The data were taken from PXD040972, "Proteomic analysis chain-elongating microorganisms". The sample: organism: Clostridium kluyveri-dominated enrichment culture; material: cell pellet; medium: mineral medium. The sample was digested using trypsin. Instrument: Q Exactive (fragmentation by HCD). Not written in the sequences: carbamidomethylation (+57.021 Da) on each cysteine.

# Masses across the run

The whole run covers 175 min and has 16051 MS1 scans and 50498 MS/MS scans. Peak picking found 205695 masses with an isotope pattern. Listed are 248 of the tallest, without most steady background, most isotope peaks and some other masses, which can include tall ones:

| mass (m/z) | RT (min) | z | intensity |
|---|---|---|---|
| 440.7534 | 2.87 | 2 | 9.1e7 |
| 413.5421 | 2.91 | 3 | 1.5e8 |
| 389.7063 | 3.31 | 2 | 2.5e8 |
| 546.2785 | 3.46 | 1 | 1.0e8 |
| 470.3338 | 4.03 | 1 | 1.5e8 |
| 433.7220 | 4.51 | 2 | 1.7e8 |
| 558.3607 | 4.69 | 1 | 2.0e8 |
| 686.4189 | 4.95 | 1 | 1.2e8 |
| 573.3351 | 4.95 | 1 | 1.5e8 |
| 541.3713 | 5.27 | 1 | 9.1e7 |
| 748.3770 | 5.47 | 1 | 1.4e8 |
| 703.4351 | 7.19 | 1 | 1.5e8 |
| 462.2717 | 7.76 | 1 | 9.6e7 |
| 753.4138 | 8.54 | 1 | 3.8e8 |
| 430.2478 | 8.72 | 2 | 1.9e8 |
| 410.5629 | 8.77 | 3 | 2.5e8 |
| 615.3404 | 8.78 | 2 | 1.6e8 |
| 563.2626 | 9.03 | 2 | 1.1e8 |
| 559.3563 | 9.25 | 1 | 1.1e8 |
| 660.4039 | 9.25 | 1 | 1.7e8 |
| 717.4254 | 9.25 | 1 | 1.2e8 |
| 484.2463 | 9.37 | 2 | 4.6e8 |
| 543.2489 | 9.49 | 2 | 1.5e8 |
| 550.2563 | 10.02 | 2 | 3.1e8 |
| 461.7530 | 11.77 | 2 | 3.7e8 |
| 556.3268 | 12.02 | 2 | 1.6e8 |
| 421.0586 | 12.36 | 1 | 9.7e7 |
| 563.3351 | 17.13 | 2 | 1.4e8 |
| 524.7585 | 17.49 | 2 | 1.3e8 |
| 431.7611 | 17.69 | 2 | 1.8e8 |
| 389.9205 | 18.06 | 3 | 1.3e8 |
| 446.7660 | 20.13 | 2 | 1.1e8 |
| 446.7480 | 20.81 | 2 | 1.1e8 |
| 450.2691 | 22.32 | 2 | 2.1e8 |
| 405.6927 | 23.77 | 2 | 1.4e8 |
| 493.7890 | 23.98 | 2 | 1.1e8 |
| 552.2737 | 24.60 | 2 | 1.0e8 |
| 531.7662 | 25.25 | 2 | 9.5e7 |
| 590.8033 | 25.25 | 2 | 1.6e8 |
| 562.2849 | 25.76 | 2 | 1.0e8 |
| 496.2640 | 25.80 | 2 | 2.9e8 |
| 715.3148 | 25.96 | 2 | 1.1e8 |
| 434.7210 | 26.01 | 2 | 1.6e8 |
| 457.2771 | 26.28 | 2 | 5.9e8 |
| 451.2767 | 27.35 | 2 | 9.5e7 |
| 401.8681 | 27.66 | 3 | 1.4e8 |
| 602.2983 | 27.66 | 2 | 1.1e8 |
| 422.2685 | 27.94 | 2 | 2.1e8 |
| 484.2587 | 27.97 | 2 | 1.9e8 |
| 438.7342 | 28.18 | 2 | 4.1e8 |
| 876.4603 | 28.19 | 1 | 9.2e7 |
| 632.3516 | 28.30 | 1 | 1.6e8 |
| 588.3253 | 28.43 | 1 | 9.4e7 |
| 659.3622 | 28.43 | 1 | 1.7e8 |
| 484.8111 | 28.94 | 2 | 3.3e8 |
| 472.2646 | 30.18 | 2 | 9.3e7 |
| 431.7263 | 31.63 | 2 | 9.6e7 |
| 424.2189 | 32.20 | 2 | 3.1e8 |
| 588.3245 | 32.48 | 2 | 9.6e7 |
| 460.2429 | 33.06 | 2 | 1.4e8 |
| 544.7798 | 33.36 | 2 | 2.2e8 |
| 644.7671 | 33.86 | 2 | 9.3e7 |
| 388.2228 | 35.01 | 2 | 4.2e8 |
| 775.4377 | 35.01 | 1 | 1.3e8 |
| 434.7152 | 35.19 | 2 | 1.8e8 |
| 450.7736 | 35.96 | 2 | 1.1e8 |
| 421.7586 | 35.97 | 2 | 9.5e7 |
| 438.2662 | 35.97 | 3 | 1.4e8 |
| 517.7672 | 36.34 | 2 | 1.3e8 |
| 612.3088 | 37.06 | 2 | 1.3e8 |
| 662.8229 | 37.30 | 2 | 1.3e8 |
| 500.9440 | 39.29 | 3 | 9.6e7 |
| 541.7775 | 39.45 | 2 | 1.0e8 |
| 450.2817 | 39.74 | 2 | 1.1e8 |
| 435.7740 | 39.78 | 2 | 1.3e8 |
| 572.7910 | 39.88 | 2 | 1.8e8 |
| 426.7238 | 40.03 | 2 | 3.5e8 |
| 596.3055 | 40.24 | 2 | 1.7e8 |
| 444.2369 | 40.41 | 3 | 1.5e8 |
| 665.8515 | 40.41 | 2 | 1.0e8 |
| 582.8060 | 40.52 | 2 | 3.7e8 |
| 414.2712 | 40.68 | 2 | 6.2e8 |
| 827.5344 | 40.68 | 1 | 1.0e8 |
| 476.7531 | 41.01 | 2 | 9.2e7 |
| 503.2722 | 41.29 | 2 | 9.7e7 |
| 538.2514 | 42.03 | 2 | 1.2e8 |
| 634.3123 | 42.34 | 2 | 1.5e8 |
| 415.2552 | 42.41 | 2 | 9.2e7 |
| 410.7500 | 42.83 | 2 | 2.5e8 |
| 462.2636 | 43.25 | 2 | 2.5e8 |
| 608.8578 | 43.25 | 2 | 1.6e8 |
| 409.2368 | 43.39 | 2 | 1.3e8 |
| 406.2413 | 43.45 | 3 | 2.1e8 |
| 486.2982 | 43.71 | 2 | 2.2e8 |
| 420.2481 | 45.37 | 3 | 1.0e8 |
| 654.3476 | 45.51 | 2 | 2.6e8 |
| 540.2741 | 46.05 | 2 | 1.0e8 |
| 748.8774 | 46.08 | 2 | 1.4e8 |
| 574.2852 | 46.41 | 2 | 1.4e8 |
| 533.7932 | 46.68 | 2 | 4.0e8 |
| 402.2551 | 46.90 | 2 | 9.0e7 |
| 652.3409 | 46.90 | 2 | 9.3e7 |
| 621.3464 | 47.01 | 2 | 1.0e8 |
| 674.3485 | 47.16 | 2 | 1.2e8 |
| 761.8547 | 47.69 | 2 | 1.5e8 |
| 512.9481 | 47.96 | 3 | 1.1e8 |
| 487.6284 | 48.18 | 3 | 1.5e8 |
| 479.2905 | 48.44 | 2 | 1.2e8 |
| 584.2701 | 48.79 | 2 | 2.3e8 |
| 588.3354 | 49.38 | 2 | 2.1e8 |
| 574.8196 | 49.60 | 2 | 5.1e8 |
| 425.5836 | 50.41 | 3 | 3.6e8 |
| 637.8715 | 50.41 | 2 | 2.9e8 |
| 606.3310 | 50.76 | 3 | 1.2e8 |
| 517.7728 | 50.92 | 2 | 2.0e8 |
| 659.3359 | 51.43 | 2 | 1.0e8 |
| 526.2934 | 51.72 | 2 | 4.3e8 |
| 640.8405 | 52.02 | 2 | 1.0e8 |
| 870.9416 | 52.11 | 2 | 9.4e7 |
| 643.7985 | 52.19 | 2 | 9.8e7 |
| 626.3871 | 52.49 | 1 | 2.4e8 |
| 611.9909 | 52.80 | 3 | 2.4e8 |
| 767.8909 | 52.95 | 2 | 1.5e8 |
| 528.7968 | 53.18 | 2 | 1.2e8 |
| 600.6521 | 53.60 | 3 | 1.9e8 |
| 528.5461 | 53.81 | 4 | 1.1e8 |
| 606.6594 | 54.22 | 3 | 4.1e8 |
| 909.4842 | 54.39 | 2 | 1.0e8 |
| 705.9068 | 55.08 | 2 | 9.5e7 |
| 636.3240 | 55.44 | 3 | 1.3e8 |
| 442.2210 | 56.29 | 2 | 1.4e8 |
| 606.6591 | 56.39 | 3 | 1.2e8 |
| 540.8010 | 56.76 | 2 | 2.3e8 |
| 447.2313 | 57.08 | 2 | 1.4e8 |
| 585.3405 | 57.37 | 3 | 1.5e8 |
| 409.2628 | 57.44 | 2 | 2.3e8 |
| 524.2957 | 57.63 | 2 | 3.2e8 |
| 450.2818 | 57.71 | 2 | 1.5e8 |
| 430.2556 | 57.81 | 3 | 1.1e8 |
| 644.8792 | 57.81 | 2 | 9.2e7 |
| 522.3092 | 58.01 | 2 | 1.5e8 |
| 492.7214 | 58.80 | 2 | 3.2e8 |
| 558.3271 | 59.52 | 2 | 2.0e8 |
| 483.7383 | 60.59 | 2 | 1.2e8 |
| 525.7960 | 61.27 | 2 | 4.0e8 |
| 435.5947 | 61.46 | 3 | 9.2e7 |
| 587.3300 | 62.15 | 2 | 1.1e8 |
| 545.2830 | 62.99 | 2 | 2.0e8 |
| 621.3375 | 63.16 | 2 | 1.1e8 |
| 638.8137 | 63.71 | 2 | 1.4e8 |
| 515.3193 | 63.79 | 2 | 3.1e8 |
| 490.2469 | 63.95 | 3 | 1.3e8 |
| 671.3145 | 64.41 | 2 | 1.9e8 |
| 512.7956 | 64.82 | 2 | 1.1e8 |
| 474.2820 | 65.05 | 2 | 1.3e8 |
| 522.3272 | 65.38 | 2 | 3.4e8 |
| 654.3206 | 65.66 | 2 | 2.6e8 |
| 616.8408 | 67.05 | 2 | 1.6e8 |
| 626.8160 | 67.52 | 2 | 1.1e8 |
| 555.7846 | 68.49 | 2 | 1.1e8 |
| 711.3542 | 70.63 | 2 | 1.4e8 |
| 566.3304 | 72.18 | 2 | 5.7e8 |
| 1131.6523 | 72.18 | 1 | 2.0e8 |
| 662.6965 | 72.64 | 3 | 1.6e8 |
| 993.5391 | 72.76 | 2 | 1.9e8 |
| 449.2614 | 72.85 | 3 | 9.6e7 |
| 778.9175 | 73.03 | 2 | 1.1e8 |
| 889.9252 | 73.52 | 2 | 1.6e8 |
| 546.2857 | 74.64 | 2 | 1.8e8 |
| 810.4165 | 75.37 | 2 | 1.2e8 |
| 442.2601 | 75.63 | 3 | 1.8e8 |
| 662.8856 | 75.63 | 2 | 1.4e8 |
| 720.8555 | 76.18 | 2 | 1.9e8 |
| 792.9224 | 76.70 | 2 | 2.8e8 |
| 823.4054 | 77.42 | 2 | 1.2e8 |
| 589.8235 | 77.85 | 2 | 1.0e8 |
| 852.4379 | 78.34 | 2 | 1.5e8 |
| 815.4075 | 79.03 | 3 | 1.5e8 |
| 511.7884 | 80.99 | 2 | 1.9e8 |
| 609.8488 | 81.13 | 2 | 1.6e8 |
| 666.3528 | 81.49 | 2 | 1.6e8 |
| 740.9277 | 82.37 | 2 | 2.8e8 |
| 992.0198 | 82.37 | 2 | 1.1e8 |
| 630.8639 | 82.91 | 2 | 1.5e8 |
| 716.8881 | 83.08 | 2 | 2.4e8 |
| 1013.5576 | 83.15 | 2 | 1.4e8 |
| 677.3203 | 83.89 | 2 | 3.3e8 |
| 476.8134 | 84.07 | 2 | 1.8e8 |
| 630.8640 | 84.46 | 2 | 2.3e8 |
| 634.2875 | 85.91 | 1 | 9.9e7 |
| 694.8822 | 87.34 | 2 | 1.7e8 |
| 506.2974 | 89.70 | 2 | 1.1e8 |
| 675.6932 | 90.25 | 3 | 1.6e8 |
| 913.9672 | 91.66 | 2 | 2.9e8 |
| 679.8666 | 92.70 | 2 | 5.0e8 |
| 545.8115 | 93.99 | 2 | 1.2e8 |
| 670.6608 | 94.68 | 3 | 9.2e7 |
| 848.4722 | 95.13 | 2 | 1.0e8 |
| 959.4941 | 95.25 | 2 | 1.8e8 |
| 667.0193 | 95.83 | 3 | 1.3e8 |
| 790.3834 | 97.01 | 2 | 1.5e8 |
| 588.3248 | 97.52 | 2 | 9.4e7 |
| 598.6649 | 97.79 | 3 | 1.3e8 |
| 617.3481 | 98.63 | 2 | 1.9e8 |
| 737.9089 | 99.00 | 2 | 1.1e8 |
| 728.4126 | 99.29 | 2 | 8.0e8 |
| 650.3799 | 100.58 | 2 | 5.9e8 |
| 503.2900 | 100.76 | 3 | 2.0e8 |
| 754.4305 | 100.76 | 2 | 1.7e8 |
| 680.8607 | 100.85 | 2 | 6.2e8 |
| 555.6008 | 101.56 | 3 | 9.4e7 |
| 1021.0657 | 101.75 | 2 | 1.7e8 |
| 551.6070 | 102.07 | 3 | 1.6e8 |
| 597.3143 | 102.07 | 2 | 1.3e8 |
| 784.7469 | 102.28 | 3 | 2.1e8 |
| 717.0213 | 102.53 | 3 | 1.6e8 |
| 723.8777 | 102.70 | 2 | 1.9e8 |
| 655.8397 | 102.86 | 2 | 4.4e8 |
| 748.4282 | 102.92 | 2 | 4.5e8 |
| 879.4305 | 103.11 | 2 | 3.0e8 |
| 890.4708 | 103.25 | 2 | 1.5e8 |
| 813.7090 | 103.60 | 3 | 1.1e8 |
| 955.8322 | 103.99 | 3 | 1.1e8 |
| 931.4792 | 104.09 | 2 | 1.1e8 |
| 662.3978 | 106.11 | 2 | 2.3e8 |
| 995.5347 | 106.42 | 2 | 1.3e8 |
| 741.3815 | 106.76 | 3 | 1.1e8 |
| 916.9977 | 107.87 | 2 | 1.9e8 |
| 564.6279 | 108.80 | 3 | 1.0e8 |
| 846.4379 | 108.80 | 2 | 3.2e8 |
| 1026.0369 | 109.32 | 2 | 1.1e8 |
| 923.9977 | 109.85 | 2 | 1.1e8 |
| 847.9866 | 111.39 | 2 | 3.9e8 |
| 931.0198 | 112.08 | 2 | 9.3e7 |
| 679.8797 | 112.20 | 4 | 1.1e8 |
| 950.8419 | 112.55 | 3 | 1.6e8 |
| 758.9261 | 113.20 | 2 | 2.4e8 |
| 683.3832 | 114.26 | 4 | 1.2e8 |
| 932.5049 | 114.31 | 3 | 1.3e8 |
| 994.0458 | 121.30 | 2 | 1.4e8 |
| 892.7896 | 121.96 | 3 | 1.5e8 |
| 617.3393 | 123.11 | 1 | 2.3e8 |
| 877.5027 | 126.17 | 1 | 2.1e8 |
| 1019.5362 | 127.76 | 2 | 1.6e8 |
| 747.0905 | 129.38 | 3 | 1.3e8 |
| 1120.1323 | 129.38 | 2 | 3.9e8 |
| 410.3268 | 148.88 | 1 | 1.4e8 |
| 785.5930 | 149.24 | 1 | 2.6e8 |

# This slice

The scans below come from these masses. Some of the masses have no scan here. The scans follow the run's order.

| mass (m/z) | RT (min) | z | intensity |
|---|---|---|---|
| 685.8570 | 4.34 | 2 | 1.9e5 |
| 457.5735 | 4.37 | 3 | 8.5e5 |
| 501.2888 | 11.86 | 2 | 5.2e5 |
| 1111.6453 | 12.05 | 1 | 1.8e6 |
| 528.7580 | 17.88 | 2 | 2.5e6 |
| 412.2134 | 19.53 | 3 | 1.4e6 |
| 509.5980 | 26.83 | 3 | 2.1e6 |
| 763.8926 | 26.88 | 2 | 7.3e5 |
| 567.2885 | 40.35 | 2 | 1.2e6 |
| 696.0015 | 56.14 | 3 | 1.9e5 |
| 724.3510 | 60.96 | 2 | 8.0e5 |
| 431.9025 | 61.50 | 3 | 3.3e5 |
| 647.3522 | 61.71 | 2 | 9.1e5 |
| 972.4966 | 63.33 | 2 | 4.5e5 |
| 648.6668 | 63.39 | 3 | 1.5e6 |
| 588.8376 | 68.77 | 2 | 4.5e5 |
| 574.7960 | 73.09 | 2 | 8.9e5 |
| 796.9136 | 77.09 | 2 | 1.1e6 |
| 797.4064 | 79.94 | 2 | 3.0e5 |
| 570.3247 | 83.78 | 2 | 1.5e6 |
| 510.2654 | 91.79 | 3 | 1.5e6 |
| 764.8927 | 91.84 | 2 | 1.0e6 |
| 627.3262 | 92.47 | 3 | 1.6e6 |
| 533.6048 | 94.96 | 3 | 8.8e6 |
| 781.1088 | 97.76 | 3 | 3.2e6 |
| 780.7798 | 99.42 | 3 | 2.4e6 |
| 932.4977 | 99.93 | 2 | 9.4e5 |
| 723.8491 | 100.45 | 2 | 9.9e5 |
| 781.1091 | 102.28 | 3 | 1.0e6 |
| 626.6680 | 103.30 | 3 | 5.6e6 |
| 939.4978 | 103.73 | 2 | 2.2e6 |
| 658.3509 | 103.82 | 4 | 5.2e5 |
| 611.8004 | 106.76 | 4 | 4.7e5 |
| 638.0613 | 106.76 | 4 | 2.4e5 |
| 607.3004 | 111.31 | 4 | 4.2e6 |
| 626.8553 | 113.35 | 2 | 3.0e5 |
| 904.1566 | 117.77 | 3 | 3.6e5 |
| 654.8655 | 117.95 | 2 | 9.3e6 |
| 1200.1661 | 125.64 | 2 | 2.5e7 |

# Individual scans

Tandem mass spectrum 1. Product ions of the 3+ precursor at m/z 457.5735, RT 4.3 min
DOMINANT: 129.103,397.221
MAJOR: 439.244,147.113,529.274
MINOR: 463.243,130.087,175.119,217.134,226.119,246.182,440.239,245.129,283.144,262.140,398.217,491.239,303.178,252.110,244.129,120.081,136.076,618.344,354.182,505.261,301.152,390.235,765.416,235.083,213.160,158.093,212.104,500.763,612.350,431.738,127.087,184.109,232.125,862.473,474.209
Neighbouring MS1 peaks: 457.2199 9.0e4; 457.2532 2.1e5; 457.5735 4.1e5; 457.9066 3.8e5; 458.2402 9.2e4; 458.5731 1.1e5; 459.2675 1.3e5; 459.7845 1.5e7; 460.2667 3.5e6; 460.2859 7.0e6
Identified fragments:
  147.113 y1
  262.140 y2
  390.235 y3
  505.261 y4
  618.344 y5
  765.416 y6
  862.473 y7
  431.738 y7++
  491.239 b8++
  129.103 y1-H2O
  130.087 y1-NH3
  244.129 y2-H2O
  354.182 b3-H2O
  120.081 imm(F)
What it could be:
  EKNHPFIDKDK (prob. 0.99)

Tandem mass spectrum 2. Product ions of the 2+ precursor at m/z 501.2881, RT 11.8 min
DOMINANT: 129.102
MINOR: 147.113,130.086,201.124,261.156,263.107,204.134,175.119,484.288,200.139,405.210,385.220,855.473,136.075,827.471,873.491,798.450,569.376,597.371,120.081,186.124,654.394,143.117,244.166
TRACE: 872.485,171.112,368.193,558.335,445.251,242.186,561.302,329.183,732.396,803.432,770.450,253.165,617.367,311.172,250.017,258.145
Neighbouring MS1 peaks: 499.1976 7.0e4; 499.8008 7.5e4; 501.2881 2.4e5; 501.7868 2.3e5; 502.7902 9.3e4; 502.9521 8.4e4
Identified fragments:
  147.113 y1
  204.134 y2
  261.156 y3
  405.210 y5
  617.367 y7
  732.396 y8
  385.220 b3
  484.288 b4
  597.371 b5
  654.394 b6
  798.450 b8
  855.473 b9
  129.102 y1-H2O
  130.086 y1-NH3
  186.124 y2-H2O
  253.165 b2-NH3
  368.193 b3-NH3
  569.376 a5
  770.450 a8
  827.471 a9
  258.145 int(IGS)
What it could be:
  IRDVIGSGGK (prob. 0.99)

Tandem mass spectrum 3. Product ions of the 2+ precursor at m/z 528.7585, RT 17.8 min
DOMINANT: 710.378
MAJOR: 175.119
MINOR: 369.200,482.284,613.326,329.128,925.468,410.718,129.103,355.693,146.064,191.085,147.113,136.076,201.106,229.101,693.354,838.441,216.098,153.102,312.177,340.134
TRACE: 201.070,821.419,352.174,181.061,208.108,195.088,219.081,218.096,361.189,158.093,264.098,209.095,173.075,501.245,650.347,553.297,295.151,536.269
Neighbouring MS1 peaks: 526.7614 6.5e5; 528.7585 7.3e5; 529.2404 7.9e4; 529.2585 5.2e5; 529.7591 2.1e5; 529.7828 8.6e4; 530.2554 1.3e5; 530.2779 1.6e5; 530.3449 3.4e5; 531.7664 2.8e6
Identified fragments:
  175.119 y1
  312.177 y2
  369.200 y3
  482.284 y4
  613.326 y5
  710.378 y6
  355.693 y6++
  838.441 y7
  925.468 y8
  219.081 b2
  158.093 y1-NH3
  295.151 y2-NH3
  352.174 y3-NH3
  693.354 y6-NH3
  201.070 b2-H2O
  329.128 b3-H2O
  191.085 a2
  195.088 int(GH)
  201.106 int(PM-CO)
  216.098 int(SQ)
  229.101 int(PM)
  536.269 int(PMIGH)
What it could be:
  MSQPMIGHR (prob. 0.99)

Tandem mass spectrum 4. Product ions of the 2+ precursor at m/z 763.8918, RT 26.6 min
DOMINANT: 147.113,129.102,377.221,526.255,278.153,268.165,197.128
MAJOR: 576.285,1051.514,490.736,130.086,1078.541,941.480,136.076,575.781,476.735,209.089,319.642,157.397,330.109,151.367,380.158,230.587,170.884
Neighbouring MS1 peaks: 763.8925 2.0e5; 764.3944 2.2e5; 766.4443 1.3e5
Identified fragments:
  147.113 y1
  278.153 y2
  377.221 y3
  941.480 y9
  1078.541 y10
  490.736 b9++
  1051.514 b10
  526.255 b10++
  575.781 b11++
  129.102 y1-H2O
  130.086 y1-NH3
  197.128 b2-H2O
  268.165 b3-H2O
  136.076 imm(Y)
  576.285 b11++ M+1
What it could be:
  LTAYHEAGHAVVMK (prob. 0.95)

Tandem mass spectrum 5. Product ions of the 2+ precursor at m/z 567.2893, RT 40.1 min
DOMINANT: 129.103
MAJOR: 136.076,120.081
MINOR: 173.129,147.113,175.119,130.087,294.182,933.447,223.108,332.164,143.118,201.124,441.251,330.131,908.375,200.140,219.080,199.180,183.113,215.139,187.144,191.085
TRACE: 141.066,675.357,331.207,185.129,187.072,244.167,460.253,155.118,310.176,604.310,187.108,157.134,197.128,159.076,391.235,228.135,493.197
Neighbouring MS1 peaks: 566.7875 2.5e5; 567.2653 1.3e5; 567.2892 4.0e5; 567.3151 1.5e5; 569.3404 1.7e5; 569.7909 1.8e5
Identified fragments:
  147.113 y1
  294.182 y2
  441.251 y3
  604.310 y4
  675.357 y5
  933.447 y7
  200.140 b2
  129.103 y1-H2O
  130.087 y1-NH3
  183.113 b2-NH3
  330.131 int(EEA)
  493.197 int(EEAY)
  120.081 imm(F)
  136.076 imm(Y)
What it could be:
  AKEEAYFFK with an M+1 precursor (prob. 0.99)

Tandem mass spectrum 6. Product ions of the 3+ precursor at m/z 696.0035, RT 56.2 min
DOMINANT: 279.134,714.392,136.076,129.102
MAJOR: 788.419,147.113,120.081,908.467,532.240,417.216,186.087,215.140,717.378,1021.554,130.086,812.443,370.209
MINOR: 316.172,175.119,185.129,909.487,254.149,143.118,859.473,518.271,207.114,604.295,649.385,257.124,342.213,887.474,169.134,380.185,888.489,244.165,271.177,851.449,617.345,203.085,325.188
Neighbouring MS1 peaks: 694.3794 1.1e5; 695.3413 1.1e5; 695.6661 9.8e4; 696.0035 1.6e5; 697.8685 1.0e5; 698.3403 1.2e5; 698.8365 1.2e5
Identified fragments:
  147.113 y1
  604.295 y5
  717.378 y6
  788.419 y7
  887.474 y8
  129.102 y1-H2O
  130.086 y1-NH3
What it could be:
  MEHQAGINTSEVAIDDQVK with an M+1 precursor (prob. 0.90)

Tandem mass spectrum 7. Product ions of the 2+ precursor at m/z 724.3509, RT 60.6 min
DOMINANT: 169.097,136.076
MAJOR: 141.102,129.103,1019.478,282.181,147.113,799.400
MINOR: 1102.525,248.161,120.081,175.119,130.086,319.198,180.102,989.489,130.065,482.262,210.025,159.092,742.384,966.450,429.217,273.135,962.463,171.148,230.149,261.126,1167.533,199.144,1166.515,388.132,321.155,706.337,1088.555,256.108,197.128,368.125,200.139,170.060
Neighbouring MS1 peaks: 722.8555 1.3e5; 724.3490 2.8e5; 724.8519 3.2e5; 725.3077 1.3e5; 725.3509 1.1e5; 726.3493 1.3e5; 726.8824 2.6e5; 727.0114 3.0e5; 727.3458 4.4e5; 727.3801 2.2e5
Identified fragments:
  147.113 y1
  248.161 y2
  319.198 y3
  482.262 y4
  742.384 y6
  799.400 y7
  962.463 y8
  1019.478 y9
  1166.515 y10
  169.097 b2
  282.181 b3
  429.217 b4
  129.103 y1-H2O
  130.086 y1-NH3
  230.149 y2-H2O
  1102.525 y10-CH4SO
  141.102 a2
  261.126 int(IM(ox))
  136.076 imm(Y)
What it could be:
  PAIM(ox)GYGPYYATK (prob. 0.99)

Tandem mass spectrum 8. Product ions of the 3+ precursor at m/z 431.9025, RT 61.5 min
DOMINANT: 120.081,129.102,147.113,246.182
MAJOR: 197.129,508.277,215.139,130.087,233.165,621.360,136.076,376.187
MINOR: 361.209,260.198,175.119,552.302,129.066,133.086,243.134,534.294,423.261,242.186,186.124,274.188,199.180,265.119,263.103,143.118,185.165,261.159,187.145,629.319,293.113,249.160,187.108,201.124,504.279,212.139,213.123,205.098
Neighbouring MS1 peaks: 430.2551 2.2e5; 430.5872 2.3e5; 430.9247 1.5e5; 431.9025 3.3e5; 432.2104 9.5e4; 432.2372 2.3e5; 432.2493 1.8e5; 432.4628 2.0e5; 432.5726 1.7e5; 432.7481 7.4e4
Identified fragments:
  147.113 y1
  260.198 y2
  423.261 y3
  552.302 y4
  242.186 b2
  629.319 b5
  129.102 y1-H2O
  130.087 y1-NH3
  534.294 y4-H2O
  136.076 imm(Y)
What it could be:
  KLEEELEYLK (prob. 0.99)

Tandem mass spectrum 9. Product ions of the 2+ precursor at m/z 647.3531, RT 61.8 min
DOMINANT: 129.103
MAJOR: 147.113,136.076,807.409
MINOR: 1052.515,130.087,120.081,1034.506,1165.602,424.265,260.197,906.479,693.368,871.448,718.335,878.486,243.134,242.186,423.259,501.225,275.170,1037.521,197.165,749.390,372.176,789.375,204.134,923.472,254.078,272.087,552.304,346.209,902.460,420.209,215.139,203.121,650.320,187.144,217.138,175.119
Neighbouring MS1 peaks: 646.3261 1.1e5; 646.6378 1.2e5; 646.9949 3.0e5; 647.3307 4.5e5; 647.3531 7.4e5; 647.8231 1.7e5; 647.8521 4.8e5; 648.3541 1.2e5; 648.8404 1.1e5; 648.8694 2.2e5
Same neutral mass as scan 8, in a different charge state and at about the same time. Recurring here: that scan's b2, y1, y2, y3 and y4.
Identified fragments:
  147.113 y1
  260.197 y2
  423.259 y3
  552.304 y4
  923.472 y7
  1052.515 y8
  1165.602 y9
  242.186 b2
  871.448 b7
  1034.506 b8
  129.103 y1-H2O
  130.087 y1-NH3
  372.176 int(LEE)
  136.076 imm(Y)
What it could be:
  KLEEELEYLK (prob. 0.99)

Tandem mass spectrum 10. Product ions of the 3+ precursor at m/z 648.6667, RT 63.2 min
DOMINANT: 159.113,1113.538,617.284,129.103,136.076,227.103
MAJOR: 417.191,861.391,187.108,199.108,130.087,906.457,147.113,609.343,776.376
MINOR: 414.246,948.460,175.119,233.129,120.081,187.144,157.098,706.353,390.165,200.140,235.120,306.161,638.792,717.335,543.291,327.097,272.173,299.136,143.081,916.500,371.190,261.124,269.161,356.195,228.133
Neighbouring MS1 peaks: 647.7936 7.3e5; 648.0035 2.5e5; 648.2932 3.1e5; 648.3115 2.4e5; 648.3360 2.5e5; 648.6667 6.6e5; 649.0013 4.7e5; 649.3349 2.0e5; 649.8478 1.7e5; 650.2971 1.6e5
Identified fragments:
  175.119 y1
  272.173 y2
  414.246 y4
  543.291 y5
  706.353 y6
  1113.538 y9
  187.108 b2
  371.190 b4-H2O
  159.113 a2
  120.081 imm(F)
  136.076 imm(Y)
What it could be:
  SVTTGGTVKPYFYEAAPR (prob. 0.90)

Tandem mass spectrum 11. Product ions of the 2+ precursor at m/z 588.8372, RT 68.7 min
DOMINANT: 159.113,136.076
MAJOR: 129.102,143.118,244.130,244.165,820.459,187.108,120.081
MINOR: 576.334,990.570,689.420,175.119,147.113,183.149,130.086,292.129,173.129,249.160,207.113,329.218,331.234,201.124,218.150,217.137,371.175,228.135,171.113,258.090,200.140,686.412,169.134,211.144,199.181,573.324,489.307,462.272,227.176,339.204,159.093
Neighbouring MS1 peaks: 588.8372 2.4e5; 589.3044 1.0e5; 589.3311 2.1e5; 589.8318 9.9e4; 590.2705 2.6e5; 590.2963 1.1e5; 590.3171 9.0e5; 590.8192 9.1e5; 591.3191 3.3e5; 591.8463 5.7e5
Identified fragments:
  147.113 y1
  218.150 y2
  331.234 y3
  489.307 y5
  576.334 y6
  689.420 y7
  820.459 y8
  990.570 y10
  187.108 b2
  244.130 b3
  129.102 y1-H2O
  130.086 y1-NH3
  200.140 y2-H2O
  201.124 y2-NH3
  339.204 b4-H2O
  159.113 a2
  143.118 int(GI-CO)
  171.113 int(GI)
What it could be:
  SVGIMLSGTIAK (prob. 0.99)

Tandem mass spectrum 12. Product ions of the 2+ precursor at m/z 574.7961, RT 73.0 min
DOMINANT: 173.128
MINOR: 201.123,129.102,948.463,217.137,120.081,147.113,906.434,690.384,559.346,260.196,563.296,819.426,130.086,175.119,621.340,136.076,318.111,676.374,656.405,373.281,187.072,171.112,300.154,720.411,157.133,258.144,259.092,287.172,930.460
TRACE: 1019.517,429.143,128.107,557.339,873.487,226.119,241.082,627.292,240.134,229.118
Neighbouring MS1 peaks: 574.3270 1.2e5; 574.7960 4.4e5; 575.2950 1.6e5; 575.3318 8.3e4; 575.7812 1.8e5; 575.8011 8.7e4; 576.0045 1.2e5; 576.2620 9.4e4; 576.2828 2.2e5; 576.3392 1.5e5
Identified fragments:
  147.113 y1
  260.196 y2
  373.281 y3
  559.346 y5
  690.384 y6
  819.426 y7
  948.463 y8
  201.123 b2
  129.102 y1-H2O
  130.086 y1-NH3
  930.460 y8-H2O
  173.128 a2
  187.072 int(GE)
  241.082 int(EE-H2O)
  259.092 int(EE)
  300.154 int(GEI)
  318.111 int(EMG)
What it could be:
  SLEEMGEIIK (prob. 0.99)

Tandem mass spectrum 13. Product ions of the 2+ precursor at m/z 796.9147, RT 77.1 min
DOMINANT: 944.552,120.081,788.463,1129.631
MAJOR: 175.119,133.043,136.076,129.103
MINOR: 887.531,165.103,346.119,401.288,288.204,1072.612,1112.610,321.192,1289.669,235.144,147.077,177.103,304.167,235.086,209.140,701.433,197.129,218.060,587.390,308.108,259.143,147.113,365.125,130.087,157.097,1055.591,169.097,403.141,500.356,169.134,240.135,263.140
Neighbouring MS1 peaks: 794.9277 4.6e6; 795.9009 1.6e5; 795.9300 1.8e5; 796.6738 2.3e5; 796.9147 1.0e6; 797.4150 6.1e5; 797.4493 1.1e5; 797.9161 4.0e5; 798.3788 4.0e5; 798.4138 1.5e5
Identified fragments:
  175.119 y1
  288.204 y2
  401.288 y3
  500.356 y4
  587.390 y5
  701.433 y6
  788.463 y7
  887.531 y8
  944.552 y9
  1072.612 y10
  1129.631 y11
  1289.669 y12
  157.097 b2
  304.167 b3
  1055.591 y10-NH3
  1112.610 y11-NH3
  129.103 a2
  218.060 int(CG)
  308.108 int(FC)
  346.119 int(CGQ)
  365.125 int(GFC)
  403.141 int(CGQG)
  120.081 imm(F)
  133.043 imm(C(cam))
What it could be:
  VGFCGQGVSNSVILR (prob. 0.99)

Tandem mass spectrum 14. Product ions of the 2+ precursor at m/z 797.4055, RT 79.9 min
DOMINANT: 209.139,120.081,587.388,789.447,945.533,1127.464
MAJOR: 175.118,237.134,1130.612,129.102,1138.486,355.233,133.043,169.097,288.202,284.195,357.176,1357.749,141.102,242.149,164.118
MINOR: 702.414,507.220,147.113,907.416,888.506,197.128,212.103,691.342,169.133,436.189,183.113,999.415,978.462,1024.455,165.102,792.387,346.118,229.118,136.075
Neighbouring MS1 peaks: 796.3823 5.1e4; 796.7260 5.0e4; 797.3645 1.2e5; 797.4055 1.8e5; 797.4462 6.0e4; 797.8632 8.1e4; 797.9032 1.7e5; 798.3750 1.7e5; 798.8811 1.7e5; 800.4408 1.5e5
Against scan 13, the neutral mass is about 0.98 Da heavier. Shared peaks include that scan's y1, y2 and y5. Shifted by that mass: scan 13's y6 to 702.414, y7 to 789.447, y8 to 888.506, y9 to 945.533, y11 to 1130.612.
Identified fragments:
  175.118 y1
  288.202 y2
  587.388 y5
  702.414 y6
  789.447 y7
  888.506 y8
  945.533 y9
  1130.612 y11
  129.102 a2
  346.118 int(CGQ)
  120.081 imm(F)
  133.043 imm(C(cam))
What it could be:
  VGFCGQGVSN(deam)SVILR (prob. 0.99)

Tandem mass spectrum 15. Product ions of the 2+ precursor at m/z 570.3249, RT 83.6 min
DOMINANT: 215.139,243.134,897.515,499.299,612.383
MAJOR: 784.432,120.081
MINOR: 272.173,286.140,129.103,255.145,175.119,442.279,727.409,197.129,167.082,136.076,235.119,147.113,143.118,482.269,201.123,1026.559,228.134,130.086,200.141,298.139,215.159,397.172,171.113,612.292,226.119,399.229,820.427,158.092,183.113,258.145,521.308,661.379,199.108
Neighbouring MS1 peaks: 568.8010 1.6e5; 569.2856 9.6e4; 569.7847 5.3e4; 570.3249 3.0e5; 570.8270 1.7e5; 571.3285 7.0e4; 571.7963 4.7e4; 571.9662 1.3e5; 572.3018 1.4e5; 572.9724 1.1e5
Identified fragments:
  175.119 y1
  272.173 y2
  442.279 y4
  499.299 y5
  612.383 y6
  727.409 y7
  784.432 y8
  897.515 y9
  1026.559 y10
  243.134 b2
  158.092 y1-NH3
  255.145 y2-NH3
  482.269 y5-NH3
  215.139 a2
  143.118 int(LG-CO)
  171.113 int(LG)
  228.134 int(IGG)
  286.140 int(LGD)
What it could be:
  LELGDIGGIPR (prob. 0.99)

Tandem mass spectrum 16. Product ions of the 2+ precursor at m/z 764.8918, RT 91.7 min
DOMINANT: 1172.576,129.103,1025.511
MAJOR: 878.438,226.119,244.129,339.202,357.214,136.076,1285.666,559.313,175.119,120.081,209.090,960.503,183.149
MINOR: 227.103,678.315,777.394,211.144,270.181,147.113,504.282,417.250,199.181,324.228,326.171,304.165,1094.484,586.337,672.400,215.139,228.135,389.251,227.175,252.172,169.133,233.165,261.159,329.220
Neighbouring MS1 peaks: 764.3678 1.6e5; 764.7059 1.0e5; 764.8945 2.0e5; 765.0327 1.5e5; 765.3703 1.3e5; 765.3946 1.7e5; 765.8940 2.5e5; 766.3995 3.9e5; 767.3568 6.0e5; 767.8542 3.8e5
Identified fragments:
  175.119 y1
  389.251 y3
  777.394 y6
  878.438 y7
  1025.511 y8
  1172.576 y9
  1285.666 y10
  244.129 b2
  357.214 b3
  504.282 b4
  226.119 b2-H2O
  227.103 b2-NH3
  339.202 b3-H2O
  329.220 a3
  215.139 int(IT)
  233.165 int(LF-CO)
  261.159 int(LF)
  120.081 imm(F)
What it could be:
  DKLFFTVCEITR (prob. 0.99)

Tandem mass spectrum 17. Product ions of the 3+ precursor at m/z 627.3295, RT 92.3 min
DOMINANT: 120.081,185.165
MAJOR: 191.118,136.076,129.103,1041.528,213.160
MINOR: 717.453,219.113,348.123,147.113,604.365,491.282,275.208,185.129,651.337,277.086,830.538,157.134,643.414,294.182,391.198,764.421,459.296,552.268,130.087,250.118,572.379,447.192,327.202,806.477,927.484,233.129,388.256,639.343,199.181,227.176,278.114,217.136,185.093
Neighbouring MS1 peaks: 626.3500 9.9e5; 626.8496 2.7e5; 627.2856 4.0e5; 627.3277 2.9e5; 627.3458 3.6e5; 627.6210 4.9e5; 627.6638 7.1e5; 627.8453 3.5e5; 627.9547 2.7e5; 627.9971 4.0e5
Identified fragments:
  147.113 y1
  275.208 y2
  491.282 y4
  604.365 y5
  717.453 y6
  830.538 y7
  277.086 b2
  348.123 b3
  447.192 b4
  129.103 y1-H2O
  130.087 y1-NH3
  136.076 imm(Y)
What it could be:
  M(ox)EAVLDDPYILITDKK (prob. 0.99)

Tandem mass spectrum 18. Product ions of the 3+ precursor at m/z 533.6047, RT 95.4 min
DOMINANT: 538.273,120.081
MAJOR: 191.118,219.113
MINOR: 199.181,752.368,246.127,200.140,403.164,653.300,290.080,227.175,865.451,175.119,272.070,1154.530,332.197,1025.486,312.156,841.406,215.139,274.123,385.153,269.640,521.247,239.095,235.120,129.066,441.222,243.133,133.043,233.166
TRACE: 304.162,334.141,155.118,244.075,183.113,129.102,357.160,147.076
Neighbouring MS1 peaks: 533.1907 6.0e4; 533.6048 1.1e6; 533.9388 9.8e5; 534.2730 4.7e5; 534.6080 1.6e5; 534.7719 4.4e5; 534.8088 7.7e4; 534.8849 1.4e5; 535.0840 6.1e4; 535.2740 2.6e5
Identified fragments:
  175.119 y1
  304.162 y2
  441.222 y3
  538.273 y4
  269.640 y4++
  653.300 y5
  752.368 y6
  865.451 y7
  1025.486 y8
  1154.530 y9
  219.113 b2
  332.197 b3
  521.247 y4-NH3
  191.118 a2
  199.181 int(LI-CO)
  215.139 int(IE-CO)
  227.175 int(LI)
  235.120 int(PH)
  243.133 int(IE)
  246.127 int(CI-CO)
  272.070 int(EC-H2O)
  274.123 int(CI)
  290.080 int(EC)
  312.156 int(VDP)
  385.153 int(IEC-H2O)
  403.164 int(IEC)
  120.081 imm(F)
  133.043 imm(C(cam))
What it could be:
  AFLIECIVDPHER (prob. 0.99)

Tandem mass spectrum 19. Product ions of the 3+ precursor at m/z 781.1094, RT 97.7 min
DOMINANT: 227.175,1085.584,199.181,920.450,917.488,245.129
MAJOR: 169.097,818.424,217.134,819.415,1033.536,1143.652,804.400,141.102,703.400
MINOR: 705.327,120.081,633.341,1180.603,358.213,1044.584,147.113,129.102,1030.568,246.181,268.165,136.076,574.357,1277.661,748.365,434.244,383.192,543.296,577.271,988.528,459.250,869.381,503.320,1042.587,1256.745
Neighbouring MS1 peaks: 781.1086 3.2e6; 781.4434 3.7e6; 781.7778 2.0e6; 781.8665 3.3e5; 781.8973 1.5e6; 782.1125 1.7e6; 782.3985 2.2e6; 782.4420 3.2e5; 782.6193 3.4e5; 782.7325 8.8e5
Identified fragments:
  147.113 y1
  246.181 y2
  503.320 y5
  574.357 y6
  703.400 y7
  818.424 y8
  917.488 y9
  459.250 y9++
  988.528 y10
  1085.584 y11
  543.296 y11++
  227.175 b2
  1044.584 b9
  1143.652 b10
  1256.745 b11
  129.102 y1-H2O
  199.181 a2
  141.102 int(PA-CO)
  169.097 int(PA)
  268.165 int(PAV)
  383.192 int(PAVN(deam))
  577.271 int(PNVHE)
  705.327 int(PNVHEQ)
What it could be:
  LLLPNVHEQVIPAVN(deam)EATGVVK (prob. 0.99)

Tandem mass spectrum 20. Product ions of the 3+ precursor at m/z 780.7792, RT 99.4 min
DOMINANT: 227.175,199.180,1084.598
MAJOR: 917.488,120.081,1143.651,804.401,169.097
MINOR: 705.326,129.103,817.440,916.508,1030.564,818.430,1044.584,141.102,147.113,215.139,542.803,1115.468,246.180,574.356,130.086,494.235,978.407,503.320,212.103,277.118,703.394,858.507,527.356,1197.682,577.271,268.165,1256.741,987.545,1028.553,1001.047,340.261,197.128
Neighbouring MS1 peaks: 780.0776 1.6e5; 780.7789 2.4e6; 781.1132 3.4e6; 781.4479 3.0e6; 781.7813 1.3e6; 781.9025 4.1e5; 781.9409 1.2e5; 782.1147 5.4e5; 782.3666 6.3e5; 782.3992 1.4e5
Relative to scan 19, this peptide measures about 0.99 Da lighter. The peaks in common include scan 19's b9, b10, b11, y1, y2, y5, y6 and y7. Moved by the same mass, divided by the ion's charge: scan 19's y8 to 817.440, y10 to 987.545, y11 to 1084.598, y11++ to 542.803.
Identified fragments:
  147.113 y1
  246.180 y2
  503.320 y5
  574.356 y6
  703.394 y7
  817.440 y8
  987.545 y10
  1084.598 y11
  542.803 y11++
  1197.682 y12
  1001.047 y19++
  227.175 b2
  340.261 b3
  1044.584 b9
  1143.651 b10
  1256.741 b11
  129.103 y1-H2O
  130.086 y1-NH3
  199.180 a2
  141.102 int(PA-CO)
  169.097 int(PA)
  212.103 int(PN)
  268.165 int(PAV)
  494.235 int(VHEQ)
  577.271 int(PNVHE)
  705.326 int(PNVHEQ)
What it could be:
  LLLPNVHEQVIPAVNEATGVVK (prob. 0.99)

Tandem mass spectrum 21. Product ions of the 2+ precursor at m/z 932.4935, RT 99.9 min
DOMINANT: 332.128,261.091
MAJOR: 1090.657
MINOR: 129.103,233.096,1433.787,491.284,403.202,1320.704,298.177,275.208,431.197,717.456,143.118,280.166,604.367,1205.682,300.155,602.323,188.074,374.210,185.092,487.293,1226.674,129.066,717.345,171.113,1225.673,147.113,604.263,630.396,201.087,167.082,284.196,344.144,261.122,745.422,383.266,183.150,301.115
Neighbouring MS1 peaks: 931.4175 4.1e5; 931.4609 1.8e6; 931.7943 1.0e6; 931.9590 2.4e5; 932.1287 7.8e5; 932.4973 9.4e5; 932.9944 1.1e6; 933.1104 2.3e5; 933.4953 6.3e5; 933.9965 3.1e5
Against scan 17, the neutral mass is about 15.99 Da lighter. The peaks in common include scan 17's y1, y2, y4, y5 and y6. Moved by the same mass: that scan's b2 to 261.091, b3 to 332.128, b4 to 431.197.
Identified fragments:
  147.113 y1
  275.208 y2
  491.284 y4
  604.367 y5
  717.456 y6
  1090.657 y9
  1205.682 y10
  1320.704 y11
  1433.787 y12
  261.091 b2
  332.128 b3
  431.197 b4
  129.103 y1-H2O
  233.096 a2
  403.202 a4
  143.118 int(AV-CO)
  171.113 int(AV)
  201.087 int(EA)
  261.122 int(PY)
  284.196 int(AVL)
  300.155 int(EAV)
  344.144 int(LDD)
  374.210 int(PYI)
  487.293 int(PYIL)
What it could be:
  MEAVLDDPYILITDKK (prob. 0.99)

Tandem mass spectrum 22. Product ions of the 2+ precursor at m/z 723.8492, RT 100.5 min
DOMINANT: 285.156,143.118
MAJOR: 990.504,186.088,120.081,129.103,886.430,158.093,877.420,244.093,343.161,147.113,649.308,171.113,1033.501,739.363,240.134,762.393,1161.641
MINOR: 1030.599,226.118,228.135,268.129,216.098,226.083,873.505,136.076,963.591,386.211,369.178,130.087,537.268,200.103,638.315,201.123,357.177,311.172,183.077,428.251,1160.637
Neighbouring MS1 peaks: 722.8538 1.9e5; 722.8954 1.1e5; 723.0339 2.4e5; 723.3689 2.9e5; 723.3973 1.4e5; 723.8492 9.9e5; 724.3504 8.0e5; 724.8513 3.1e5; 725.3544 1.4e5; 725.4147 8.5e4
Identified fragments:
  147.113 y1
  537.268 y4
  638.315 y5
  739.363 y6
  886.430 y7
  1033.501 y8
  171.113 b2
  285.156 b3
  129.103 y1-H2O
  130.087 y1-NH3
  268.129 b3-NH3
  143.118 a2
  357.177 int(LNE)
  120.081 imm(F)
What it could be:
  GLNEFFTTNFEK (prob. 0.99)

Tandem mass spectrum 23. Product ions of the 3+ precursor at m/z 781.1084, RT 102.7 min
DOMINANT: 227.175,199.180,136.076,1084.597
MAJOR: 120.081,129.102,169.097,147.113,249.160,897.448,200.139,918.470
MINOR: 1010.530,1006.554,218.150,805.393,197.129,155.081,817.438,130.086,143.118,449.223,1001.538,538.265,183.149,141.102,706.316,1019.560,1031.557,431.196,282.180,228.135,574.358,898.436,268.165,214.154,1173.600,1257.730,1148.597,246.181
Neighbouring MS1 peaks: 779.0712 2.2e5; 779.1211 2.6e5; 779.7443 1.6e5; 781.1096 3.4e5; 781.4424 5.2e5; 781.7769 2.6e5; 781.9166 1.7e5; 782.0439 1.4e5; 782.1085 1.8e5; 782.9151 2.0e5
The same precursor as scan 19, but 5 min later. A modification may sit on another residue here, which would move the fragments between the two sites. Shared peaks include that scan's b2, y1, y2 and y6.
Identified fragments:
  147.113 y1
  246.181 y2
  574.358 y6
  817.438 y8
  1084.597 y11
  1001.538 y19++
  227.175 b2
  1257.730 b11
  129.102 y1-H2O
  130.086 y1-NH3
  199.180 a2
  268.165 int(PAV)
  282.180 int(IPA)
  706.316 int(PN(deam)VHEQ)
What it could be:
  LLLPN(deam)VHEQVIPAVNEATGVVK (prob. 0.70)
  LLLPNVHEQ(deam)VIPAVNEATGVVK (prob. 0.10)
Same sequence; the site is what is uncertain.

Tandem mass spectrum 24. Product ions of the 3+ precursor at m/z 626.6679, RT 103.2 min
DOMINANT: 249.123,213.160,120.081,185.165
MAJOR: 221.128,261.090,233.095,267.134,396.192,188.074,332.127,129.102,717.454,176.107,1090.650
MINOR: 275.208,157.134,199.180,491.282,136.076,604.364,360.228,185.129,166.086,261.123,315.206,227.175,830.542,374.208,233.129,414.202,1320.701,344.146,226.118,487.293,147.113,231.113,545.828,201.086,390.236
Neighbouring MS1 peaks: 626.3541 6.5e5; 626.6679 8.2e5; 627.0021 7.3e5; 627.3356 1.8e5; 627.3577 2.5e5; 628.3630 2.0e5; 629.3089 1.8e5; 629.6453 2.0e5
Identified fragments: none made
What it could be: unknown

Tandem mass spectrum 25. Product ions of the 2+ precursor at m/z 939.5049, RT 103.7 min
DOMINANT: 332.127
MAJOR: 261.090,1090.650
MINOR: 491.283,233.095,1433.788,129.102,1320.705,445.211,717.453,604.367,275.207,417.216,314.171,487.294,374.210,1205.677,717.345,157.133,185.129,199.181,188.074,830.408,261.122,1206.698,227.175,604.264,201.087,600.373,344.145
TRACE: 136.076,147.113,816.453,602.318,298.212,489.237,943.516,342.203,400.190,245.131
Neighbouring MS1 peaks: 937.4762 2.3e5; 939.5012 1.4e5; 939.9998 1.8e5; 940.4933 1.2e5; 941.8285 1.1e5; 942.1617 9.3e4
Identified fragments: none made
What it could be: not identified

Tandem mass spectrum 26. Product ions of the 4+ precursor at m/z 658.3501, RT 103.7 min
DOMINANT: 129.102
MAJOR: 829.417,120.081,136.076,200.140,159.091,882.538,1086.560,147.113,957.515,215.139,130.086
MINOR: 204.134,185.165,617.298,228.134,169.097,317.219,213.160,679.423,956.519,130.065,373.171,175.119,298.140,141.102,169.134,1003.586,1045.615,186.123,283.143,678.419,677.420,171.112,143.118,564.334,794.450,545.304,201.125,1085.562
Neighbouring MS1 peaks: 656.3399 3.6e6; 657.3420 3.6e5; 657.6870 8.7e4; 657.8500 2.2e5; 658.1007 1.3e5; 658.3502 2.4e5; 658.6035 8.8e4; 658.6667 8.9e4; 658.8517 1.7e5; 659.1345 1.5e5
Identified fragments:
  147.113 y1
  204.134 y2
  317.219 y3
  882.538 y9
  1045.615 y10
  617.298 b5
  129.102 y1-H2O
  130.086 y1-NH3
  186.123 y2-H2O
  136.076 imm(Y)
  159.091 imm(W)
What it could be:
  KLMEDPWNNVDIKYPVGNVVLGK with an M+2 precursor (prob. 0.30)
  KLMEDPWNN(deam)VDIKYPVGNVVLGK with an M+1 precursor (prob. 0.30)
  KLMEDPWN(deam)NVDIKYPVGNVVLGK with an M+1 precursor (prob. 0.30)
The 1 Da shift has two readings: isotope or deamidation.

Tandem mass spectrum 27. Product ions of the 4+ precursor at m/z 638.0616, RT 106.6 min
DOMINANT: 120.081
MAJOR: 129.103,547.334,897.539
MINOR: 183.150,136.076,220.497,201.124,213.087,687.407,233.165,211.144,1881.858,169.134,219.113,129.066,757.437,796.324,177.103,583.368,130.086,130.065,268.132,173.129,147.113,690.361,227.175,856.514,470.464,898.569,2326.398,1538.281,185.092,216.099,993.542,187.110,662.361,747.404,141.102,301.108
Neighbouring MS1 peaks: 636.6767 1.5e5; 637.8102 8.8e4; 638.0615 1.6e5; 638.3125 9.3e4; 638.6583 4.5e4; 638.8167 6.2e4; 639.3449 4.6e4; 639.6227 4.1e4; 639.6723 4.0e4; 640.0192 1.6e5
Identified fragments: none made
What it could be: no confident match

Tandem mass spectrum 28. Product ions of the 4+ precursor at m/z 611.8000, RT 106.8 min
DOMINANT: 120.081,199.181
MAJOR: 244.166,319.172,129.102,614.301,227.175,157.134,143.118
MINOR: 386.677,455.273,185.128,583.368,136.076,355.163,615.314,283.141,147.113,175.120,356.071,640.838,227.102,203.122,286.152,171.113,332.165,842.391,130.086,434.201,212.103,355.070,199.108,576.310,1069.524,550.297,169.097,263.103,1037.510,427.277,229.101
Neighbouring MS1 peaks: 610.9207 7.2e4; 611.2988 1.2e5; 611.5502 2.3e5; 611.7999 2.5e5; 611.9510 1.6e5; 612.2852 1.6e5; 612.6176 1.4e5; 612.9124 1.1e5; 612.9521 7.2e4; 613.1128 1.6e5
Identified fragments:
  147.113 y1
  244.166 y2
  1069.524 y9
  185.128 b2
  332.165 b3
  614.301 b6
  842.391 b8
  129.102 y1-H2O
  130.086 y1-NH3
  550.297 b6-CH4SO
  157.134 a2
  283.141 int(PNA)
  120.081 imm(F)
What it could be:
  AIM(ox)PNAPMVAVFDTAFHHTMPK with an M+2 precursor (prob. 0.90)

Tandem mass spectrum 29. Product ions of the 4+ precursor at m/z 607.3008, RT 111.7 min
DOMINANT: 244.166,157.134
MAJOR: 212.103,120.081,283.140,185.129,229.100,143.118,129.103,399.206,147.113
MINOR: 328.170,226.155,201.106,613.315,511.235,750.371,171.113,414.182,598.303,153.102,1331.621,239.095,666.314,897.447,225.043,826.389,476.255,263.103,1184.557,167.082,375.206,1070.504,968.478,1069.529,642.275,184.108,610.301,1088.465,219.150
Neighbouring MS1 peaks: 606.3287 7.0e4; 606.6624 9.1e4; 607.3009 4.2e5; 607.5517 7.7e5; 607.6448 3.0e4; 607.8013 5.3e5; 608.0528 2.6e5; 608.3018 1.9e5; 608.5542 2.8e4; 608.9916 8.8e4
Identified fragments:
  147.113 y1
  244.166 y2
  375.206 y3
  476.255 y4
  613.315 y5
  750.371 y6
  897.447 y7
  968.478 y8
  1069.529 y9
  1184.557 y10
  1331.621 y11
  666.314 y11++
  610.301 y16+++
  185.129 b2
  598.303 b6
  826.389 b8
  129.103 y1-H2O
  226.155 y2-H2O
  157.134 a2
  143.118 int(VA-CO)
  171.113 int(VA)
  184.108 int(PN-CO)
  201.106 int(MP-CO)
  212.103 int(PN)
  229.100 int(MP)
  263.103 int(FD)
  283.140 int(PNA)
  328.170 int(PMV)
  399.206 int(APMV)
  414.182 int(MPNA)
  511.235 int(PNAPM)
  120.081 imm(F)
What it could be:
  AIMPNAPMVAVFDTAFHHTMPK (prob. 0.99)

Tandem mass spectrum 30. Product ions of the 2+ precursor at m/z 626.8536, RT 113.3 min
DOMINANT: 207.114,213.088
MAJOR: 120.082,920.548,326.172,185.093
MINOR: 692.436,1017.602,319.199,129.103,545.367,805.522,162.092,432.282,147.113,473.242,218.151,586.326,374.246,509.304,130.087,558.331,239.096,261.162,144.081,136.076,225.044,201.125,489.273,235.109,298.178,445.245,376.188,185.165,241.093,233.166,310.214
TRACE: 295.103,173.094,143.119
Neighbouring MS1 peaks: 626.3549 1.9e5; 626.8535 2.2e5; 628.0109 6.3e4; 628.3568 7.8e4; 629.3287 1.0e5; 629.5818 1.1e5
Identified fragments:
  147.113 y1
  218.151 y2
  319.199 y3
  432.282 y4
  545.367 y5
  692.436 y6
  805.522 y7
  920.548 y8
  1017.602 y9
  509.304 y9++
  235.109 b2
  129.103 y1-H2O
  130.087 y1-NH3
  201.125 y2-NH3
  207.114 a2
  173.094 int(TA)
  185.093 int(PD-CO)
  213.088 int(PD)
  233.166 int(IF-CO)
  261.162 int(IF)
  326.172 int(PDI)
  374.246 int(IFL)
  376.188 int(DIF)
  473.242 int(FPDI)
  489.273 int(DIFL)
  586.326 int(PDIFL)
  120.082 imm(F)
What it could be:
  SFPDIFLLTAK with an M+1 precursor (prob. 0.99)

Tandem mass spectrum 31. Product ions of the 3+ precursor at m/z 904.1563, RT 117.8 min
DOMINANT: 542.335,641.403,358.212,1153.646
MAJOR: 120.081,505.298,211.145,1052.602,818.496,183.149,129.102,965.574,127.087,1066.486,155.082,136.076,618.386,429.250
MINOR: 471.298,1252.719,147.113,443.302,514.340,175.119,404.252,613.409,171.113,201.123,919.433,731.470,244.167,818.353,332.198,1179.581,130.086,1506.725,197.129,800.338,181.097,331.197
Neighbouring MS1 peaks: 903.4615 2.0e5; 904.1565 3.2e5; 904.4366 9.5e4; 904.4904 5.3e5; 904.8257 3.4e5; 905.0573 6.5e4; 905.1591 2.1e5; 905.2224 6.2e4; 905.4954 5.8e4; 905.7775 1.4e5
Identified fragments:
  147.113 y1
  404.252 y4
  505.298 y5
  618.386 y6
  731.470 y7
  818.496 y8
  965.574 y9
  1052.602 y10
  1153.646 y11
  1252.719 y12
  211.145 b2
  358.212 b3
  471.298 b4
  542.335 b5
  641.403 b6
  129.102 y1-H2O
  130.086 y1-NH3
  183.149 a2
  443.302 a4
  514.340 a5
  613.409 a6
  171.113 int(AV)
  197.129 int(VP)
  201.123 int(VT)
  332.198 int(FIA)
  120.081 imm(F)
What it could be:
  PLFIAVPTTSGTGSEVTSFSIITTGVK (prob. 0.99)

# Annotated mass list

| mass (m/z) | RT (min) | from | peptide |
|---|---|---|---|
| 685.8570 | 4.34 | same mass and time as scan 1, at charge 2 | EKNHPFIDKDK |
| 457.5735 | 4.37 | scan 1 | EKNHPFIDKDK |
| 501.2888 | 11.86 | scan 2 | IRDVIGSGGK |
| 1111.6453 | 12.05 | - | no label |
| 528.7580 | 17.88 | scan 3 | MSQPMIGHR |
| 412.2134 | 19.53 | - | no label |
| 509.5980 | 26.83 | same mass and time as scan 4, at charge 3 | LTAYHEAGHAVVMK |
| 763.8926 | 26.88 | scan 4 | LTAYHEAGHAVVMK |
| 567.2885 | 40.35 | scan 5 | AKEEAYFFK with an M+1 precursor |
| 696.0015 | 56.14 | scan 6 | MEHQAGINTSEVAIDDQVK with an M+1 precursor |
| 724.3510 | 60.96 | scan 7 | PAIM(ox)GYGPYYATK |
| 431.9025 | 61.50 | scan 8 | KLEEELEYLK |
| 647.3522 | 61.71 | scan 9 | KLEEELEYLK |
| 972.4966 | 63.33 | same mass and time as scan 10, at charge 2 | SVTTGGTVKPYFYEAAPR |
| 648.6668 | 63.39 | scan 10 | SVTTGGTVKPYFYEAAPR |
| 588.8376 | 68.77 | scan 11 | SVGIMLSGTIAK |
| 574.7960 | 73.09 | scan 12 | SLEEMGEIIK |
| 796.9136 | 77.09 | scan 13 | VGFCGQGVSNSVILR |
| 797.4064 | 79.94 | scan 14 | VGFCGQGVSN(deam)SVILR |
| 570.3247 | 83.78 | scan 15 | LELGDIGGIPR |
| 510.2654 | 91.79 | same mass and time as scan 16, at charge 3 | DKLFFTVCEITR |
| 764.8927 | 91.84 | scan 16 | DKLFFTVCEITR |
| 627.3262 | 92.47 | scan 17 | M(ox)EAVLDDPYILITDKK |
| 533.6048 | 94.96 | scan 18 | AFLIECIVDPHER |
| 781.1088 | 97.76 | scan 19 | LLLPNVHEQVIPAVN(deam)EATGVVK |
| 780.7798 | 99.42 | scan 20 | LLLPNVHEQVIPAVNEATGVVK |
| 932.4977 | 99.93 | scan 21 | MEAVLDDPYILITDKK |
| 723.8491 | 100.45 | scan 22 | GLNEFFTTNFEK |
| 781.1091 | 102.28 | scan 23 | LLLPN(deam)VHEQVIPAVNEATGVVK (uncertain) |
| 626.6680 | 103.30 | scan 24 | no label |
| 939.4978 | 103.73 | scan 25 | no label |
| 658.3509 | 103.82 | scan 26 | KLMEDPWNNVDIKYPVGNVVLGK with an M+2 precursor (uncertain) |
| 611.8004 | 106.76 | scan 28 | AIM(ox)PNAPMVAVFDTAFHHTMPK with an M+2 precursor |
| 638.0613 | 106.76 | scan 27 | no label |
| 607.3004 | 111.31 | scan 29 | AIMPNAPMVAVFDTAFHHTMPK |
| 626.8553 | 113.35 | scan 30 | SFPDIFLLTAK with an M+1 precursor |
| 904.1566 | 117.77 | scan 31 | PLFIAVPTTSGTGSEVTSFSIITTGVK |
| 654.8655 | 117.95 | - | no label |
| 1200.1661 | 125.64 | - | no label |